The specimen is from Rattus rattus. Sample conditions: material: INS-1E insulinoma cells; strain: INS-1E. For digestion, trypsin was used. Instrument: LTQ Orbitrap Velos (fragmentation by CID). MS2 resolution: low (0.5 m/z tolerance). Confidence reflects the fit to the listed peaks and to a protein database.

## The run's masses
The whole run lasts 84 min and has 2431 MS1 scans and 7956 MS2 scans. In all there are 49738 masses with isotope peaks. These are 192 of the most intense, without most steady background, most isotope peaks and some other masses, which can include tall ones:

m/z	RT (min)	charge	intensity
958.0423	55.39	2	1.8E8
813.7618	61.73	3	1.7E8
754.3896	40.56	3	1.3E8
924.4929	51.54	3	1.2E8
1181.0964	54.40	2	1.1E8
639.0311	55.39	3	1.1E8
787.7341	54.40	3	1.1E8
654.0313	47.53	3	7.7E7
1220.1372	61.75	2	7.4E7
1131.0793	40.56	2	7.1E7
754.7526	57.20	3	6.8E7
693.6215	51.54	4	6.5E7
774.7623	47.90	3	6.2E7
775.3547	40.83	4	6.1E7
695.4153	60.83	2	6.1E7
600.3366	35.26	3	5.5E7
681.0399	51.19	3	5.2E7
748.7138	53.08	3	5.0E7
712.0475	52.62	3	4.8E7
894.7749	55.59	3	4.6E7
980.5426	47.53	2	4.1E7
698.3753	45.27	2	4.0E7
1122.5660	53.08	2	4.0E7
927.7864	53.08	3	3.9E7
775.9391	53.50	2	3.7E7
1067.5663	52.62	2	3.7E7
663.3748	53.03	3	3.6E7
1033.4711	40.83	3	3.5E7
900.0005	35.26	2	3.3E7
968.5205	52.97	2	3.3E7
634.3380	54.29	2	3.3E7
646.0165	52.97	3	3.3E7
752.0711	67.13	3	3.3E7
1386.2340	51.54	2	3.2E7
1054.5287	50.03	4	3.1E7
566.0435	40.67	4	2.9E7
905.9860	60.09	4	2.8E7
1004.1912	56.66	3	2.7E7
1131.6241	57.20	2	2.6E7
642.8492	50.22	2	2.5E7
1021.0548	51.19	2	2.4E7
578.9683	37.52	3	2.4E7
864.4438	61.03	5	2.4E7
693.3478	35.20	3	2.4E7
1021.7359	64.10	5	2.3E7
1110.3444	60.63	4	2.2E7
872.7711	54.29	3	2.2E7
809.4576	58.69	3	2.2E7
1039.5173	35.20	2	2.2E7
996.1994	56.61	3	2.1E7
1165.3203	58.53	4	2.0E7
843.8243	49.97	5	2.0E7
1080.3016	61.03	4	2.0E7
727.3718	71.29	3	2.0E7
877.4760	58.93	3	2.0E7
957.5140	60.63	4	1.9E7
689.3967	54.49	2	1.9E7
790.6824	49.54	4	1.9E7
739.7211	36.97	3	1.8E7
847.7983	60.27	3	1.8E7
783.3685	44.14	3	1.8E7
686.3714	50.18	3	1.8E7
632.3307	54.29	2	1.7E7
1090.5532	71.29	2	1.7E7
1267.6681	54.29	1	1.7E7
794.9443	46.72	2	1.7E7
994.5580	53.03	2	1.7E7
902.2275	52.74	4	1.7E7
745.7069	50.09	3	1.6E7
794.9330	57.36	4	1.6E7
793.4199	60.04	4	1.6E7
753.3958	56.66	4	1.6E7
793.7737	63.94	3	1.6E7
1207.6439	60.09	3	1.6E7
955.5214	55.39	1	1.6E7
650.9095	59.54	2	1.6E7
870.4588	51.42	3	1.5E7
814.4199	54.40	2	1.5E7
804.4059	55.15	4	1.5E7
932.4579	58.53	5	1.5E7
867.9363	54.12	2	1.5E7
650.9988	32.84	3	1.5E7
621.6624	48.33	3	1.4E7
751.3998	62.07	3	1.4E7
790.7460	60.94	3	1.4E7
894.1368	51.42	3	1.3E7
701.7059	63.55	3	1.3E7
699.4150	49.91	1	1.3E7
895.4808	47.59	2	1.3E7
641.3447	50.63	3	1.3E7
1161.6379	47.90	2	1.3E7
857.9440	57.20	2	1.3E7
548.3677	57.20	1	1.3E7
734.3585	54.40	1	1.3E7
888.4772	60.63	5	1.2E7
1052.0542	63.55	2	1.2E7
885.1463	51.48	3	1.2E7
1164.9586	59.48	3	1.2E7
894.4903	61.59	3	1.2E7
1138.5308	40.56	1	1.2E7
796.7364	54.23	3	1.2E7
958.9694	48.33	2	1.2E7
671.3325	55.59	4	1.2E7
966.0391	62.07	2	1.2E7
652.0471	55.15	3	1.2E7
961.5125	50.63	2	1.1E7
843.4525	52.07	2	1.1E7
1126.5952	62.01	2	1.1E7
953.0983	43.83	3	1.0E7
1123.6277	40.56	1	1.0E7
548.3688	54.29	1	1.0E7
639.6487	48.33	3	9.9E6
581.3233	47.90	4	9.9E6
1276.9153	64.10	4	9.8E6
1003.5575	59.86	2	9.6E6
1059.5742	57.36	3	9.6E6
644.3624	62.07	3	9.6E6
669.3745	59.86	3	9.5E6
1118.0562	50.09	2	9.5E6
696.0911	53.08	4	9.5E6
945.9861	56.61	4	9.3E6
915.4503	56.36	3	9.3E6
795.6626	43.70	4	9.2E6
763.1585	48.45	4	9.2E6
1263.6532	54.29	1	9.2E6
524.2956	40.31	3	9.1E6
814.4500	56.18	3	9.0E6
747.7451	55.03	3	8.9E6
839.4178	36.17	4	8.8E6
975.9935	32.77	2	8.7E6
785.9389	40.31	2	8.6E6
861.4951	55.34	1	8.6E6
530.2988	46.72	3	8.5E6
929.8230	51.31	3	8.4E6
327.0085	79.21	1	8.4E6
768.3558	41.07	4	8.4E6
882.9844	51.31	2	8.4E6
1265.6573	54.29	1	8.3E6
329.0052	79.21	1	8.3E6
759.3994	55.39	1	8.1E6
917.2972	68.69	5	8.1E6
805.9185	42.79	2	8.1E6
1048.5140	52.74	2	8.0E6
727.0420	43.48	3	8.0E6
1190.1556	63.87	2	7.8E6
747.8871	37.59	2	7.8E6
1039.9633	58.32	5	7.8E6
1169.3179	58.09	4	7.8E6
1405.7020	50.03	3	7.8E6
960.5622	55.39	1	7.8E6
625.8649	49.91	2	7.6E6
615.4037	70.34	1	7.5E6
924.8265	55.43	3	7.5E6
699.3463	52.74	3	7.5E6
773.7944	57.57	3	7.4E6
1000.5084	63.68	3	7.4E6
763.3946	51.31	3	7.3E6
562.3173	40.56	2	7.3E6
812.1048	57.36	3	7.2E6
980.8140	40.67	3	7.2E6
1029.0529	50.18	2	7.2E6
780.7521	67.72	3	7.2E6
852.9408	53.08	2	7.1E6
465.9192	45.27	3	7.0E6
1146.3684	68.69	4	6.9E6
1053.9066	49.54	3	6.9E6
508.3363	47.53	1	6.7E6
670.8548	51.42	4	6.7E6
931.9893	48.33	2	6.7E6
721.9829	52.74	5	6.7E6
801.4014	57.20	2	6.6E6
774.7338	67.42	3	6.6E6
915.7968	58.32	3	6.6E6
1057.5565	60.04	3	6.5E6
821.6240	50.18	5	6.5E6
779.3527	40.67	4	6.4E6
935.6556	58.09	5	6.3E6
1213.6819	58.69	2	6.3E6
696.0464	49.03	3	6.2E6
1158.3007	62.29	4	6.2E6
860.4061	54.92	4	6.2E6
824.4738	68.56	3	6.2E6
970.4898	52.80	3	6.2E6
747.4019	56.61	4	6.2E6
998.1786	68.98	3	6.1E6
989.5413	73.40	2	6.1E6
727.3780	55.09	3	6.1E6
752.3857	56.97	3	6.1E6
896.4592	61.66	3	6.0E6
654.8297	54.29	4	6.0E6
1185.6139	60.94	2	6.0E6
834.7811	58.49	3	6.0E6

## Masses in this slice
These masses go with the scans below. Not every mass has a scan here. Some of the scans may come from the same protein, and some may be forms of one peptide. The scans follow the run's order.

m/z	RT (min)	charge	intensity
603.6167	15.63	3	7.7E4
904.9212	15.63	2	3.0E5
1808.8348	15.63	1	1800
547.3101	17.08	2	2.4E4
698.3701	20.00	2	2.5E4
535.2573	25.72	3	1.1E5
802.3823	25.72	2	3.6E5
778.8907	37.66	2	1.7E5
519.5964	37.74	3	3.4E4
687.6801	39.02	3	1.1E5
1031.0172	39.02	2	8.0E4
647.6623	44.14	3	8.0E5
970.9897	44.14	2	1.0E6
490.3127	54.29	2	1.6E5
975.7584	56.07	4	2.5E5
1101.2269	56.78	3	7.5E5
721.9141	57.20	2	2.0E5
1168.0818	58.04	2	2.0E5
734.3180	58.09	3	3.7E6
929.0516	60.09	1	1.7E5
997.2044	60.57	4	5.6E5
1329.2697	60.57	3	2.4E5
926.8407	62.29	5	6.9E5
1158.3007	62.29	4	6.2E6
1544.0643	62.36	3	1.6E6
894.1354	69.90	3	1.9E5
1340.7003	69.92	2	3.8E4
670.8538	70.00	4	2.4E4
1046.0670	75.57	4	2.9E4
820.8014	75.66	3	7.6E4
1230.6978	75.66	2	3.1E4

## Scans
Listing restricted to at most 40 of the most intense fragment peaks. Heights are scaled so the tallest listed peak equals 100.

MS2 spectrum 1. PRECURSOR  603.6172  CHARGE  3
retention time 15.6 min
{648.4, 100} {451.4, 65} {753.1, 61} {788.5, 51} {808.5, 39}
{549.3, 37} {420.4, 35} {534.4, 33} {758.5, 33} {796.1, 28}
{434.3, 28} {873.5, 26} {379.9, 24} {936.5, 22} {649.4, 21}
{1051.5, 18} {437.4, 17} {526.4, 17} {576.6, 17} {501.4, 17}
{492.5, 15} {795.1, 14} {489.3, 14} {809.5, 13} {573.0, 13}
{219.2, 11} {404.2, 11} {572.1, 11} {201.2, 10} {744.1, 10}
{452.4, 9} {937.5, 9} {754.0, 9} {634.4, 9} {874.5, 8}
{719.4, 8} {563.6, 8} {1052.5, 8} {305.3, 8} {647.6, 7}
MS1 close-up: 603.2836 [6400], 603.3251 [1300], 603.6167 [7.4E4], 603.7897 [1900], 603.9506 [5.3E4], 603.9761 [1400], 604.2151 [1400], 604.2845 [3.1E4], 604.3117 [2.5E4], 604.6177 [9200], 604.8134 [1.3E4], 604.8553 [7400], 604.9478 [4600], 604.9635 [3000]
Fragment ions: 379.9 is y3++ | 434.3 is b1+ | 437.4 is y4++ | 451.4 is y1+ | 452.4 is y1+ isotope | 492.5 is y5-H2O++ | 501.4 is y5++ | 526.4 is b6++ | 549.3 is b2+ | 648.4 is b3+ | 649.4 is b3+ isotope | 758.5 is y3+ | 808.5 is b4+ | 809.5 is b4+ isotope | 873.5 is y4+ | 874.5 is y4+ isotope | 936.5 is b5+ | 937.5 is b5+ isotope | 1051.5 is b6+ | 1052.5 is b6+ isotope
Sequences that fit:
* [iTRAQ8plex]-EDVC[Carbamidomethyl]QDC[Carbamidomethyl]M[Oxidation]K[iTRAQ8plex], probability 0.99
Protein: Prosaposin (Psap, P10960, Rattus norvegicus)

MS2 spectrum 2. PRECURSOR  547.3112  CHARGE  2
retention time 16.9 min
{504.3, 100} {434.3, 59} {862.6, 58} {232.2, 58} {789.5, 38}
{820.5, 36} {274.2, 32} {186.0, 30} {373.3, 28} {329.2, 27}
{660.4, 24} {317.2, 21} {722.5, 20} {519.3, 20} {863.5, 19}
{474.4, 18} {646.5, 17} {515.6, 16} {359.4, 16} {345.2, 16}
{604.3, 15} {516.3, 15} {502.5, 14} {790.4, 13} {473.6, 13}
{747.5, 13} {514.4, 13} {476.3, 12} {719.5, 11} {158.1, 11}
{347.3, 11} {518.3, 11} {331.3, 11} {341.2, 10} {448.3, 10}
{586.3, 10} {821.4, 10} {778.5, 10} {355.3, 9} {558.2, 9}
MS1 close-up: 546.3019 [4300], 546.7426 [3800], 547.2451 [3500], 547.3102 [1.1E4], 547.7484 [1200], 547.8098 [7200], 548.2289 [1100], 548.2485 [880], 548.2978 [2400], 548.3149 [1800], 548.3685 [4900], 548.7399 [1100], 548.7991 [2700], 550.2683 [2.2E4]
Fragment ions: no assignments
Sequences that fit: not identified

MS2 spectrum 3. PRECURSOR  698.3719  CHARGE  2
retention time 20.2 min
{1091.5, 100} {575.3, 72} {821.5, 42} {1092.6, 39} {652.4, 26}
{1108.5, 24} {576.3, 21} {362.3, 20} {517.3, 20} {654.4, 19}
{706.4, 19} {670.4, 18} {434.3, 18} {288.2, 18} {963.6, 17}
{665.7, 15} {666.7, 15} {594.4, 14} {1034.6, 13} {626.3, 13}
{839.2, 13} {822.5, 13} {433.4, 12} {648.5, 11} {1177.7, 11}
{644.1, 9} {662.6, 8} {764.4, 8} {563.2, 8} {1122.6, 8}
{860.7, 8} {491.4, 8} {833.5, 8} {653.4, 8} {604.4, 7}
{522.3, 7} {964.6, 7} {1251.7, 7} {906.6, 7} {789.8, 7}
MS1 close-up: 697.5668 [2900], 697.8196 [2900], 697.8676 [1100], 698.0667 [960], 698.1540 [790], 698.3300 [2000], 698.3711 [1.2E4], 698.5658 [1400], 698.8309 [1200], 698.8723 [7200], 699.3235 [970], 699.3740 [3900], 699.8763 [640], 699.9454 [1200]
Fragment ions: 288.2 is y5++ | 362.3 is b1+ | 433.4 is b2+ | 575.3 is y5+ | 576.3 is y5+ isotope | 706.4 is b5+ | 821.5 is b6+ | 822.5 is b6+ isotope | 906.6 is y8+ | 963.6 is y9+ | 964.6 is y9+ isotope | 1034.6 is y10+ | 1122.6 is b9+
Sequences that fit:
* [iTRAQ8plex]-GAGTDDSTLVR, probability 0.99
Protein: Annexin (Anxa7, F7F6D1, Rattus norvegicus)

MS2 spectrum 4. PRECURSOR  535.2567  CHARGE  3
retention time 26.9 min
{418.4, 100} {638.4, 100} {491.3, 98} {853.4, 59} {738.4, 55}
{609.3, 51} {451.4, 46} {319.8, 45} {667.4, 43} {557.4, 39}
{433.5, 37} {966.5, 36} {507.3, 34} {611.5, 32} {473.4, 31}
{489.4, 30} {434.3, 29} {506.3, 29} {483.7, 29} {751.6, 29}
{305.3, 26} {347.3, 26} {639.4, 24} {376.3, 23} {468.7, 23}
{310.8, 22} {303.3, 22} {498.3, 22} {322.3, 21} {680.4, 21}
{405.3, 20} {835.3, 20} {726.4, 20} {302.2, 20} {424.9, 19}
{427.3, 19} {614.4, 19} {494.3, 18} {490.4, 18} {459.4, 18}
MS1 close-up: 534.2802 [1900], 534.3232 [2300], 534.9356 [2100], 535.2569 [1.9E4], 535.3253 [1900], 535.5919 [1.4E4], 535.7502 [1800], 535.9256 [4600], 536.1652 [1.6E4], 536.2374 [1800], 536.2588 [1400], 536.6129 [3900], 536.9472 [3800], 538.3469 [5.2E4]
Fragment ions: 305.3 is y5++ | 347.3 is y3+ | 376.3 is b4++ | 424.9 is b5-H2O++ | 427.3 is y7++ | 473.4 is b2-H2O+ | 483.7 is y8++ | 489.4 is b6-H2O++ | 491.3 is b2+ | 494.3 is y4+ | 498.3 is b6++ | 557.4 is y9++ | 609.3 is y5+ | 638.4 is b3+ | 639.4 is b3+ isotope | 738.4 is y6+ | 751.6 is b4+ | 835.3 is y7-H2O+ | 853.4 is y7+ | 966.5 is y8+
Sequences that fit:
* [iTRAQ8plex]-SVM[Oxidation]IDEDM[Oxidation]TAR, probability 0.99
Protein: Scaffold protein ILK (Ilk, Q99J82, Rattus norvegicus)

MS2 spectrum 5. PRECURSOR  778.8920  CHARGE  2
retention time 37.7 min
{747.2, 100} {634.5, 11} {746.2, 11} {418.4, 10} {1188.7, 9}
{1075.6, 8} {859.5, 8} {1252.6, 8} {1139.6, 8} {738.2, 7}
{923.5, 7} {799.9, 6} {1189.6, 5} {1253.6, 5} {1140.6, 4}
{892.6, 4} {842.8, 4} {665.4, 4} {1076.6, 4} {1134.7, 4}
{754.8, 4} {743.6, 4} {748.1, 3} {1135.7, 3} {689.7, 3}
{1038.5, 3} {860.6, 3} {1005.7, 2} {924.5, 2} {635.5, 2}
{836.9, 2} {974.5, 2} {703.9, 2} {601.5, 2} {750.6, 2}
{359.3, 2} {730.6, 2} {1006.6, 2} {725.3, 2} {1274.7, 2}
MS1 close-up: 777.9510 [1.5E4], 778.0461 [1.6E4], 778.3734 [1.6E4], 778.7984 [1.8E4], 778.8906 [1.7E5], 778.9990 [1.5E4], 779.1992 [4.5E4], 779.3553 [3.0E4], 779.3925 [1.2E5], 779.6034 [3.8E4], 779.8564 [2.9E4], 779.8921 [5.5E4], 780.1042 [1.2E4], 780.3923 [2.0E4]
Fragment ions: 418.4 is b1+ | 634.5 is b3+ | 635.5 is b3+ isotope | 665.4 is y5+ | 892.6 is b5+ | 923.5 is y7+ | 924.5 is y7+ isotope | 1005.7 is b6+ | 1006.6 is b6+ isotope | 1038.5 is y8+ | 1134.7 is b7+ | 1135.7 is b7+ isotope | 1139.6 is y9+ | 1140.6 is y9+ isotope
Sequences that fit:
* [iTRAQ8plex]-LTDEEIEM[Oxidation]TR, probability 0.90
Protein: Mitochondrial-processing peptidase subunit alpha (Pmpca, P20069, Rattus norvegicus)

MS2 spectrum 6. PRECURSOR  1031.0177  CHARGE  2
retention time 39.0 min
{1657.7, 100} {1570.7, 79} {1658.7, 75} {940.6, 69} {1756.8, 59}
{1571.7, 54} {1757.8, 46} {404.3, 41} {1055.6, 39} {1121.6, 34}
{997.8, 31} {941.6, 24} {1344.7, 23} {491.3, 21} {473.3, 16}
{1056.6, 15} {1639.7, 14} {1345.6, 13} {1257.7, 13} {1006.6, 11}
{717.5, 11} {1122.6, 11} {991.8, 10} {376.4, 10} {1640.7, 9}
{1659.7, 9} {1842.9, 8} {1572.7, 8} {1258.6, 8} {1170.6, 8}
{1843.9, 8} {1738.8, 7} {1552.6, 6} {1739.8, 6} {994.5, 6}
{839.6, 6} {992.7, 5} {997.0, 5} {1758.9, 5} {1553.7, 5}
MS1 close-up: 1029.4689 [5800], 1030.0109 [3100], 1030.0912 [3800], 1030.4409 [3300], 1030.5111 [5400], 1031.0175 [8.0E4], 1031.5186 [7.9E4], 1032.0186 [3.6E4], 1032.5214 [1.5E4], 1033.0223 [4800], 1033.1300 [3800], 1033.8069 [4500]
Fragment ions: 376.4 is a1+ | 404.3 is b1+ | 473.3 is b2-H2O+ | 491.3 is b2+ | 717.5 is b4+ | 839.6 is y7+ | 940.6 is y8+ | 941.6 is y8+ isotope | 1006.6 is b7+ | 1055.6 is y9+ | 1056.6 is y9+ isotope | 1121.6 is b8+ | 1122.6 is b8+ isotope | 1170.6 is y10+ | 1257.7 is y11+ | 1258.6 is y11+ isotope | 1344.7 is y12+ | 1345.6 is y12+ isotope | 1552.6 is y14-H2O+ | 1570.7 is y14+ | 1571.7 is y14+ isotope | 1657.7 is y15+ | 1658.7 is y15+ isotope
Sequences that fit:
* [iTRAQ8plex]-VSPESSDDTSTTIVYR, probability 0.99
Protein: Isoform 2 of Glutaminase kidney isoform, mitochondrial (Gls, P13264-2, Rattus norvegicus)

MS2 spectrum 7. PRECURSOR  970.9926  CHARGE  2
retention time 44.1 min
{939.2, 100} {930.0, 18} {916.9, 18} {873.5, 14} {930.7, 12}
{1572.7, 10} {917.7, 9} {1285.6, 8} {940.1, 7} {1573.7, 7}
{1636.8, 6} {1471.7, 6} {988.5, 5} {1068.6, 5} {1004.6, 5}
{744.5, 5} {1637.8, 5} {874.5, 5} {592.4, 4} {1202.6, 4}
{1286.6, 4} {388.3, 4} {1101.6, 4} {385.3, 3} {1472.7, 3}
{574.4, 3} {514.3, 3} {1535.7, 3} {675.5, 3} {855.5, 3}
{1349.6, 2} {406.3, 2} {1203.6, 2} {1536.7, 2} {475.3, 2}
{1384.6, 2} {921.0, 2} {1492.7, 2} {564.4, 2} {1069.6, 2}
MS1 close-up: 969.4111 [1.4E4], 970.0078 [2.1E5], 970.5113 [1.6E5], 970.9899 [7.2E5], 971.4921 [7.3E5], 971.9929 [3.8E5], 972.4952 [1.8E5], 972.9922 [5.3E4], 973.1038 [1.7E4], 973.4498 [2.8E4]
Fragment ions: 385.3 is y3+ | 406.3 is b1+ | 475.3 is b2-H2O+ | 514.3 is y4+ | 564.4 is a3+ | 574.4 is b3-H2O+ | 592.4 is b3+ | 675.5 is y11++ | 744.5 is y6+ | 855.5 is y7-H2O+ | 873.5 is y7+ | 874.5 is y7+ isotope | 988.5 is y8+ | 1068.6 is b7+ | 1069.6 is b7+ isotope | 1101.6 is y9+ | 1202.6 is y10+ | 1203.6 is y10+ isotope | 1349.6 is y11+ | 1535.7 is y13+ | 1536.7 is y13+ isotope
Sequences that fit:
* [iTRAQ8plex]-TSVM[Oxidation]TLDETEELPR, probability 0.99
Protein: Nuclear pore complex protein Nup107 (Nup107, P52590, Rattus norvegicus)

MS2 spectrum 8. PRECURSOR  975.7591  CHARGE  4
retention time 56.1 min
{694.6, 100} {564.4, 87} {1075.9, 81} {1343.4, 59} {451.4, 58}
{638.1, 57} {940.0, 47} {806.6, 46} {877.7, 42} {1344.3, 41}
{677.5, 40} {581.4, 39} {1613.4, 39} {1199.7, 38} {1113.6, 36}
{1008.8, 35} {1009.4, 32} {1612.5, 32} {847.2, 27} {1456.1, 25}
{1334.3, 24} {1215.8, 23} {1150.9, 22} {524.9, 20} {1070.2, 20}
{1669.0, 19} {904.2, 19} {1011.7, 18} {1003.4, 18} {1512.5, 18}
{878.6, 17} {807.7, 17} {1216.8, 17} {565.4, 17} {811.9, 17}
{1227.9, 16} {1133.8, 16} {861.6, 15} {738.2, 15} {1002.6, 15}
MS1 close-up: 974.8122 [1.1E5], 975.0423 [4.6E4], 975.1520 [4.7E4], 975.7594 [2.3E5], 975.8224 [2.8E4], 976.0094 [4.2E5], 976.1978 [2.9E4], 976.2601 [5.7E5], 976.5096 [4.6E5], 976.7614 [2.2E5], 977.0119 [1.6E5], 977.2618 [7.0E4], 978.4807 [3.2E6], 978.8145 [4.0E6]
Fragment ions: 451.4 is y1+ | 524.9 is b6++ | 564.4 is y2+ | 565.4 is y2+ isotope | 581.4 is b7++ | 638.1 is b8++ | 677.5 is y3+ | 694.6 is b9++ | 738.2 is b10++ | 806.6 is y4+ | 807.7 is y4+ isotope | 811.9 is b11++ | 847.2 is b12++ | 877.7 is y5+ | 878.6 is y5+ isotope | 904.2 is b13++ | 1075.9 is b16++ | 1215.8 is y8+ | 1216.8 is y8+ isotope | 1334.3 is b21-H2O++ | 1343.4 is b21++ | 1456.1 is b23++ | 1512.5 is b24++ | 1612.5 is y26++ or b26++ | 1669.0 is b27++
Sequences that fit:
* [iTRAQ8plex]-SREDQQLLLSM[Oxidation]ANTLEDGDM[Oxidation]TPQLAEIIK[iTRAQ8plex], probability 0.99
Protein: Guanine nucleotide-binding protein G(t) subunit alpha-3 (Gnat3, P29348, Rattus norvegicus)

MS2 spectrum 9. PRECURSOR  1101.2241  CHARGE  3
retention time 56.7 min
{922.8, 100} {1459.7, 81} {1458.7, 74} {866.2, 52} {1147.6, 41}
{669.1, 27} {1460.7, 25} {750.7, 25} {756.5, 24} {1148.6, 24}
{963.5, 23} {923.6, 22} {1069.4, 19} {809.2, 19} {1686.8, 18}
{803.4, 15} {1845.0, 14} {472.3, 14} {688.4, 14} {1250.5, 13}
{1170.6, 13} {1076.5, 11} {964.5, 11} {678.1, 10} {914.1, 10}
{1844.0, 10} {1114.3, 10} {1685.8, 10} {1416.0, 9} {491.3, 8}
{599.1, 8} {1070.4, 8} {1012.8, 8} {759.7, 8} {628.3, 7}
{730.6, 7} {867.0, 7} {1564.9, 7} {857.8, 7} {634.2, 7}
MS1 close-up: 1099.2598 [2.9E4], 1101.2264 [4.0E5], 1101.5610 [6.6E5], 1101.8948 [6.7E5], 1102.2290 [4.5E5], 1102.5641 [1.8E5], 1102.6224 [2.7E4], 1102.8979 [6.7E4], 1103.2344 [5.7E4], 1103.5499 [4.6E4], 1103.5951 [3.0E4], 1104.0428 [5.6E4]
Fragment ions: no assignments
Sequences that fit: no reliable match

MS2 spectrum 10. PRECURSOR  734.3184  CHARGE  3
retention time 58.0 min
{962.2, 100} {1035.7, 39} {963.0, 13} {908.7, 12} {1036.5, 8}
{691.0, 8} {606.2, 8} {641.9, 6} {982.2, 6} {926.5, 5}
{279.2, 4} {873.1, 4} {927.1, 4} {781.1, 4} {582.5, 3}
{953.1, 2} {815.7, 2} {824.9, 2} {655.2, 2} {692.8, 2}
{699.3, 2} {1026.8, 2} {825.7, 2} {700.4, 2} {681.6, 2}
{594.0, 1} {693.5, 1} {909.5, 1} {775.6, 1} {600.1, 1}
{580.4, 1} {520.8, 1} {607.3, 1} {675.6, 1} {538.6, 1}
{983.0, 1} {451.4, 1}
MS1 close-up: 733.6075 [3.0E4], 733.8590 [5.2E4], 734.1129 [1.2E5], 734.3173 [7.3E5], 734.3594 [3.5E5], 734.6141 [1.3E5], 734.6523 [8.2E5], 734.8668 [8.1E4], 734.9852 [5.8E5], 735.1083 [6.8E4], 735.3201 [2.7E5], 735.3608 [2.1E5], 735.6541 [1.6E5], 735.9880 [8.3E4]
Fragment ions: no assignments
Sequences that fit: unknown

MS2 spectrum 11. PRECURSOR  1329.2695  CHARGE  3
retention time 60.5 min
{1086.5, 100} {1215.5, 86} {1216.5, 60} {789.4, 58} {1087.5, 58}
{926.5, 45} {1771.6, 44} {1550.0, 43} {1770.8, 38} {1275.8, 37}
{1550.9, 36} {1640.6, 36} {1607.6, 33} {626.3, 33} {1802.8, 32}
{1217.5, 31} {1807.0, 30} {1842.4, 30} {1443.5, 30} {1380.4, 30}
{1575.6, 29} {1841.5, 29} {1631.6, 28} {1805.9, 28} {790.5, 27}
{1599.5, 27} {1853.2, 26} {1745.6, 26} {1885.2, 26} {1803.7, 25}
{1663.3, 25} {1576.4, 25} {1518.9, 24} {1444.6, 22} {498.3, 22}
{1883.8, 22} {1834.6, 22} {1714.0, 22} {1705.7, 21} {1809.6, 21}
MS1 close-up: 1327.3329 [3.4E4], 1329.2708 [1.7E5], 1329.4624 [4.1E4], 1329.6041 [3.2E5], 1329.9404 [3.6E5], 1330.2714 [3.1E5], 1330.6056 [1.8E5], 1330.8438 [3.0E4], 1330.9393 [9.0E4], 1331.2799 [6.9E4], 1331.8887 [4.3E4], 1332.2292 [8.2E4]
Fragment ions: 498.3 is y3+ or b5+ | 626.3 is y4+ | 789.4 is y5+ | 790.5 is y5+ isotope | 926.5 is y6+ | 1086.5 is y7+ | 1087.5 is y7+ isotope | 1215.5 is y8+ | 1216.5 is y8+ isotope | 1443.5 is y10+ | 1444.6 is y10+ isotope | 1550.0 is y21++ | 1599.5 is b24++ | 1607.6 is y22++ | 1805.9 is b13+ | 1807.0 is b13+ isotope
Sequences that fit:
* [Acetyl]-AGLVDFQDEEQVK[iTRAQ8plex]SFLENM[Oxidation]EVEC[Carbamidomethyl]HYQC[Carbamidomethyl]YR, probability 0.90
Protein: Cytochrome c oxidase assembly factor 7 (Coa7, A6JYU7, Rattus norvegicus)

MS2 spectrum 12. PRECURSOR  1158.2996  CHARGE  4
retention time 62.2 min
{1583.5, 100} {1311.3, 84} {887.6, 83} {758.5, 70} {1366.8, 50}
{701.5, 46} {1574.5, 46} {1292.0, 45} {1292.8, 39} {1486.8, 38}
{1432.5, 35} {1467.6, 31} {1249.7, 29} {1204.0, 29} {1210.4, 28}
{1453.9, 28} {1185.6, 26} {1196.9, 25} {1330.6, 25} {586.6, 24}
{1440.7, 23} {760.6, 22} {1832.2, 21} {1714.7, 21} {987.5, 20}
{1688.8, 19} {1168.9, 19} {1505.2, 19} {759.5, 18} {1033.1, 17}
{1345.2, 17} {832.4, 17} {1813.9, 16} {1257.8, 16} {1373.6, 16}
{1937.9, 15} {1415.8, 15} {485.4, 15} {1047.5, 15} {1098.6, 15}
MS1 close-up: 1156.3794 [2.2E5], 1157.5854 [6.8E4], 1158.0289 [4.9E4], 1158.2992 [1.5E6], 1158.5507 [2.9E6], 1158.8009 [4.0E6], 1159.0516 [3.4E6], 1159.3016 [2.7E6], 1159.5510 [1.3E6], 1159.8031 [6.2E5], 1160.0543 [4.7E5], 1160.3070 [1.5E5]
Fragment ions: 701.5 is y6+ | 758.5 is y7+ | 759.5 is y7+ isotope | 887.6 is y8+ | 1185.6 is y11+ | 1330.6 is b20++ | 1714.7 is b28-H2O++ | 1813.9 is b30-H2O++
Sequences that fit:
* [iTRAQ8plex]-EMQENDASM[Dioxidation]QNVVFDYLHATAFQGTPLAQAVEGPSENVR, probability 0.15
* [iTRAQ8plex]-EM[Dioxidation]QENDASMQNVVFDYLHATAFQGTPLAQAVEGPSENVR, probability 0.15
Protein: Cytochrome b-c1 complex subunit 1, mitochondrial (Uqcrc1, Q68FY0, Rattus norvegicus), if the peptide is right

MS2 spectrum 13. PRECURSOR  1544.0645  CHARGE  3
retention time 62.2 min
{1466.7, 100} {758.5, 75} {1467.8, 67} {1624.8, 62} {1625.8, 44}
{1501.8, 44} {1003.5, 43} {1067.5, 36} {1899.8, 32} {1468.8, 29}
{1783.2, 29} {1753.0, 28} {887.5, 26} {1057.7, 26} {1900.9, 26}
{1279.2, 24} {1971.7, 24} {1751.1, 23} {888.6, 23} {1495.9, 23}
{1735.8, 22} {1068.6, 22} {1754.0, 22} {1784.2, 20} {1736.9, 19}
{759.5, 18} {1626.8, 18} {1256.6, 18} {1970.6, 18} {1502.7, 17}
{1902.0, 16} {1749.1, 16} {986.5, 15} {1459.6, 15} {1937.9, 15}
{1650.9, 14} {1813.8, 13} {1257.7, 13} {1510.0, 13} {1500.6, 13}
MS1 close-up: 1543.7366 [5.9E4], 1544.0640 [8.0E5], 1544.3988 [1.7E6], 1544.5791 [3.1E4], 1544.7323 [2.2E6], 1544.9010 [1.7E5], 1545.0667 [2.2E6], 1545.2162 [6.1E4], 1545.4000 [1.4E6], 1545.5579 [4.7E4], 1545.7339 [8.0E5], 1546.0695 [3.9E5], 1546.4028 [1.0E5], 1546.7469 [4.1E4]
Fragment ions: 758.5 is y7+ | 759.5 is y7+ isotope | 887.5 is y8+ | 986.5 is y9+ | 1057.7 is y10+ | 1067.5 is b6+ | 1068.6 is b6+ isotope | 1256.6 is y12+ | 1257.7 is y12+ isotope | 1459.6 is y27++ | 1466.7 is y14+ | 1467.8 is y14+ isotope | 1500.6 is b10+ | 1624.8 is y16+ | 1625.8 is y16+ isotope | 1735.8 is y17-NH3+ | 1736.9 is y17-NH3+ isotope | 1753.0 is y17+ | 1754.0 is y17+ isotope | 1899.8 is y18+ | 1900.9 is y18+ isotope
Sequences that fit:
* [iTRAQ8plex]-EM[Oxidation]QENDASM[Oxidation]QNVVFDYLHATAFQGTPLAQAVEGPSENVR, probability 0.90
Protein: Cytochrome b-c1 complex subunit 1, mitochondrial (Uqcrc1, Q68FY0, Rattus norvegicus)

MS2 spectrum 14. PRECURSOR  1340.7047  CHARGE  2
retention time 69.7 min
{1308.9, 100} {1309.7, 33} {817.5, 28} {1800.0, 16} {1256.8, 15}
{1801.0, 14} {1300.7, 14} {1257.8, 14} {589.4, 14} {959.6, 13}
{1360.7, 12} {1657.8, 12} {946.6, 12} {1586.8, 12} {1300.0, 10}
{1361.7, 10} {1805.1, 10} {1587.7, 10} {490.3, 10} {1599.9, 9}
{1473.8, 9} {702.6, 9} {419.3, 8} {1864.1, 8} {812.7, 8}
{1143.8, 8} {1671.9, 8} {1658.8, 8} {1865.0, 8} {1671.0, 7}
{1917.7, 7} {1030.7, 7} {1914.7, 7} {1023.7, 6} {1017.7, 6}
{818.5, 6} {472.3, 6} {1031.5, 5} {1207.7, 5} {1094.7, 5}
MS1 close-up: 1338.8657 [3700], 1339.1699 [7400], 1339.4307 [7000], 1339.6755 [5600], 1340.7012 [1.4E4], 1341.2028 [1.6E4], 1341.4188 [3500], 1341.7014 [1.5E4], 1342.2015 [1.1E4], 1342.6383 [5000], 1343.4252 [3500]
Fragment ions: 419.3 is b1+ | 490.3 is b2+ | 589.4 is b3+ | 702.6 is b4+ | 817.5 is b5+ | 818.5 is b5+ isotope | 946.6 is b6+ | 1017.7 is b7+ | 1023.7 is y9+ | 1094.7 is y10+ | 1207.7 is y11+ | 1360.7 is b10+ | 1361.7 is b10+ isotope | 1473.8 is b11+ | 1586.8 is b12+ | 1587.7 is b12+ isotope | 1805.1 is b14+ | 1864.1 is y17+ | 1865.0 is y17+ isotope
Sequences that fit:
* [iTRAQ8plex]-NAVLDEANNDILAFLSGM[Oxidation]PVTR, probability 0.90
Protein: Diacylglycerol lipase-alpha (Dagla, Q5YLM1, Rattus norvegicus)

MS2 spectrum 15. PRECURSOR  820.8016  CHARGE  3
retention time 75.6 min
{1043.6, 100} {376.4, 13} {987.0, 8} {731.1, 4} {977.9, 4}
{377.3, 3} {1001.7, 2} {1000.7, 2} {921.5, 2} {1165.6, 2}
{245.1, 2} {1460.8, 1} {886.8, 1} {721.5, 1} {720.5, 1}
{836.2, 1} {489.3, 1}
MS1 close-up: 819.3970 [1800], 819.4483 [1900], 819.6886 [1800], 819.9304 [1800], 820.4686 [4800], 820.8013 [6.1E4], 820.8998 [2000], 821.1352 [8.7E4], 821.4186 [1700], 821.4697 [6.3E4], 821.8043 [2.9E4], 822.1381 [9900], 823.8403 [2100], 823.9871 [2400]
Fragment ions: 376.4 is y3+ | 377.3 is y3+ isotope | 489.3 is y4+ | 731.1 is b10++ | 987.0 is b15++ | 1000.7 is y9+ | 1043.6 is b16++ | 1460.8 is b10+
Sequences that fit:
* [iTRAQ8plex]-RDTLLGEEELPLTSLLPFL, probability 0.90
Protein: C2 calcium-dependent domain containing 4C (C2cd4c, A0ABK0LDH7, Rattus norvegicus)

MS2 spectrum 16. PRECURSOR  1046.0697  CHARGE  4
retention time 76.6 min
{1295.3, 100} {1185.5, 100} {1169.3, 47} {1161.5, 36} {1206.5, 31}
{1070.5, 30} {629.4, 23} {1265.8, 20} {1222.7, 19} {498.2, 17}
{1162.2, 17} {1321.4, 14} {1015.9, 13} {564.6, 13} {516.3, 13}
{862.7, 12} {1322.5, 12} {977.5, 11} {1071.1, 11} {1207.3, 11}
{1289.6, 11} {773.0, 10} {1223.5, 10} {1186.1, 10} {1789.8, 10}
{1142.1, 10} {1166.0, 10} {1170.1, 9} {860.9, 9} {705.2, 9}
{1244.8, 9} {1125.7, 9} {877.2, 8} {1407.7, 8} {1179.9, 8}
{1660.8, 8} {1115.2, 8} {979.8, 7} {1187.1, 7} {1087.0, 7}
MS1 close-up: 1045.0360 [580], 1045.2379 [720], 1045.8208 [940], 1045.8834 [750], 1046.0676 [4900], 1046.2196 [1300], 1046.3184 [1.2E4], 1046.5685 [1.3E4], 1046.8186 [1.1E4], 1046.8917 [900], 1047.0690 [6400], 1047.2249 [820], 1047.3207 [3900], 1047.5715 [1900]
Fragment ions: 498.2 is b5-H2O+ | 516.3 is b5+ | 564.6 is y2+ | 629.4 is b6+ | 862.7 is y5+ | 877.2 is b16-H2O++ or y10++ | 977.5 is y12++ | 1070.5 is y23+++ | 1115.2 is b20++ | 1161.5 is y25+++ | 1166.0 is b21++ | 1169.3 is b29+++ | 1185.5 is y26+++ | 1206.5 is y16++ | 1222.7 is y27+++ | 1321.4 is b24-H2O++ | 1407.7 is b13+ | 1660.8 is b27++
Sequences that fit:
* [Acetyl]-ASVSELAC[Carbamidomethyl]IYSALILHDDEVTVTEDK[iTRAQ8plex]INALIK[iTRAQ8plex], probability 0.90
Protein: Large ribosomal subunit protein P1 (Rplp1, P19944, Rattus norvegicus)

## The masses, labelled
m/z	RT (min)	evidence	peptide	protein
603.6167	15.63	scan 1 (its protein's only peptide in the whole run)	[iTRAQ8plex]-EDVC[Carbamidomethyl]QDC[Carbamidomethyl]M[Oxidation]K[iTRAQ8plex]	Psap (rests on one peptide)
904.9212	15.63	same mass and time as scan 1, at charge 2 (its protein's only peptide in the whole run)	[iTRAQ8plex]-EDVC[Carbamidomethyl]QDC[Carbamidomethyl]M[Oxidation]K[iTRAQ8plex]	Psap (rests on one peptide)
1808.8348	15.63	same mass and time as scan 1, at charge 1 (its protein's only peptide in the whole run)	[iTRAQ8plex]-EDVC[Carbamidomethyl]QDC[Carbamidomethyl]M[Oxidation]K[iTRAQ8plex]	Psap (rests on one peptide)
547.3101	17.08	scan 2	unknown	-
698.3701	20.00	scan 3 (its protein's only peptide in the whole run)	[iTRAQ8plex]-GAGTDDSTLVR	Anxa7 (rests on one peptide)
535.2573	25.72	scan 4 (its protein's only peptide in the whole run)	[iTRAQ8plex]-SVM[Oxidation]IDEDM[Oxidation]TAR	Ilk (rests on one peptide)
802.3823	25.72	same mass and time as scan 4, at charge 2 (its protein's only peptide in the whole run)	[iTRAQ8plex]-SVM[Oxidation]IDEDM[Oxidation]TAR	Ilk (rests on one peptide)
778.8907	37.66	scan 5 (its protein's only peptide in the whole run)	[iTRAQ8plex]-LTDEEIEM[Oxidation]TR	Pmpca (rests on one peptide)
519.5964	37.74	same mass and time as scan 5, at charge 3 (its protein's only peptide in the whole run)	[iTRAQ8plex]-LTDEEIEM[Oxidation]TR	Pmpca (rests on one peptide)
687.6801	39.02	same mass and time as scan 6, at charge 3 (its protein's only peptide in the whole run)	[iTRAQ8plex]-VSPESSDDTSTTIVYR	Gls (rests on one peptide)
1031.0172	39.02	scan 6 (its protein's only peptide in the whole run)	[iTRAQ8plex]-VSPESSDDTSTTIVYR	Gls (rests on one peptide)
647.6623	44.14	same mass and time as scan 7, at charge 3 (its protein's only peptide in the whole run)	[iTRAQ8plex]-TSVM[Oxidation]TLDETEELPR	Nup107 (rests on one peptide)
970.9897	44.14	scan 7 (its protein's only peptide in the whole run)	[iTRAQ8plex]-TSVM[Oxidation]TLDETEELPR	Nup107 (rests on one peptide)
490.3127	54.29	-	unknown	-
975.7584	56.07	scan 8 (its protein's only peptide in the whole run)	[iTRAQ8plex]-SREDQQLLLSM[Oxidation]ANTLEDGDM[Oxidation]TPQLAEIIK[iTRAQ8plex]	Gnat3 (rests on one peptide)
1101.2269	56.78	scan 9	unknown	-
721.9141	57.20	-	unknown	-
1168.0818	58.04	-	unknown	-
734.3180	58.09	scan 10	unknown	-
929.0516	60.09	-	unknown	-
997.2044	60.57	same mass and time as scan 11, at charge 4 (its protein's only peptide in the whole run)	[Acetyl]-AGLVDFQDEEQVK[iTRAQ8plex]SFLENM[Oxidation]EVEC[Carbamidomethyl]HYQC[Carbamidomethyl]YR	Coa7 (rests on one peptide)
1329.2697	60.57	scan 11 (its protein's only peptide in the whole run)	[Acetyl]-AGLVDFQDEEQVK[iTRAQ8plex]SFLENM[Oxidation]EVEC[Carbamidomethyl]HYQC[Carbamidomethyl]YR	Coa7 (rests on one peptide)
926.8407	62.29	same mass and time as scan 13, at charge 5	[iTRAQ8plex]-EM[Oxidation]QENDASM[Oxidation]QNVVFDYLHATAFQGTPLAQAVEGPSENVR	Uqcrc1
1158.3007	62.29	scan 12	[iTRAQ8plex]-EMQENDASM[Dioxidation]QNVVFDYLHATAFQGTPLAQAVEGPSENVR (only a guess)	Uqcrc1, if the peptide is right
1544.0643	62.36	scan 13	[iTRAQ8plex]-EM[Oxidation]QENDASM[Oxidation]QNVVFDYLHATAFQGTPLAQAVEGPSENVR	Uqcrc1
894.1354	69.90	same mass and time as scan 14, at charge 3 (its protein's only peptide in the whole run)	[iTRAQ8plex]-NAVLDEANNDILAFLSGM[Oxidation]PVTR	Dagla (rests on one peptide)
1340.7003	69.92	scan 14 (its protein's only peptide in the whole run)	[iTRAQ8plex]-NAVLDEANNDILAFLSGM[Oxidation]PVTR	Dagla (rests on one peptide)
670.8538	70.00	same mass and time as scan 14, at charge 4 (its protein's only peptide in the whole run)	[iTRAQ8plex]-NAVLDEANNDILAFLSGM[Oxidation]PVTR	Dagla (rests on one peptide)
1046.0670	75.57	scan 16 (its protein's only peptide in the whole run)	[Acetyl]-ASVSELAC[Carbamidomethyl]IYSALILHDDEVTVTEDK[iTRAQ8plex]INALIK[iTRAQ8plex]	Rplp1 (rests on one peptide)
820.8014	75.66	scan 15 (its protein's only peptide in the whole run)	[iTRAQ8plex]-RDTLLGEEELPLTSLLPFL	C2cd4c (rests on one peptide)
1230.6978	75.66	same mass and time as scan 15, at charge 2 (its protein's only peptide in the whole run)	[iTRAQ8plex]-RDTLLGEEELPLTSLLPFL	C2cd4c (rests on one peptide)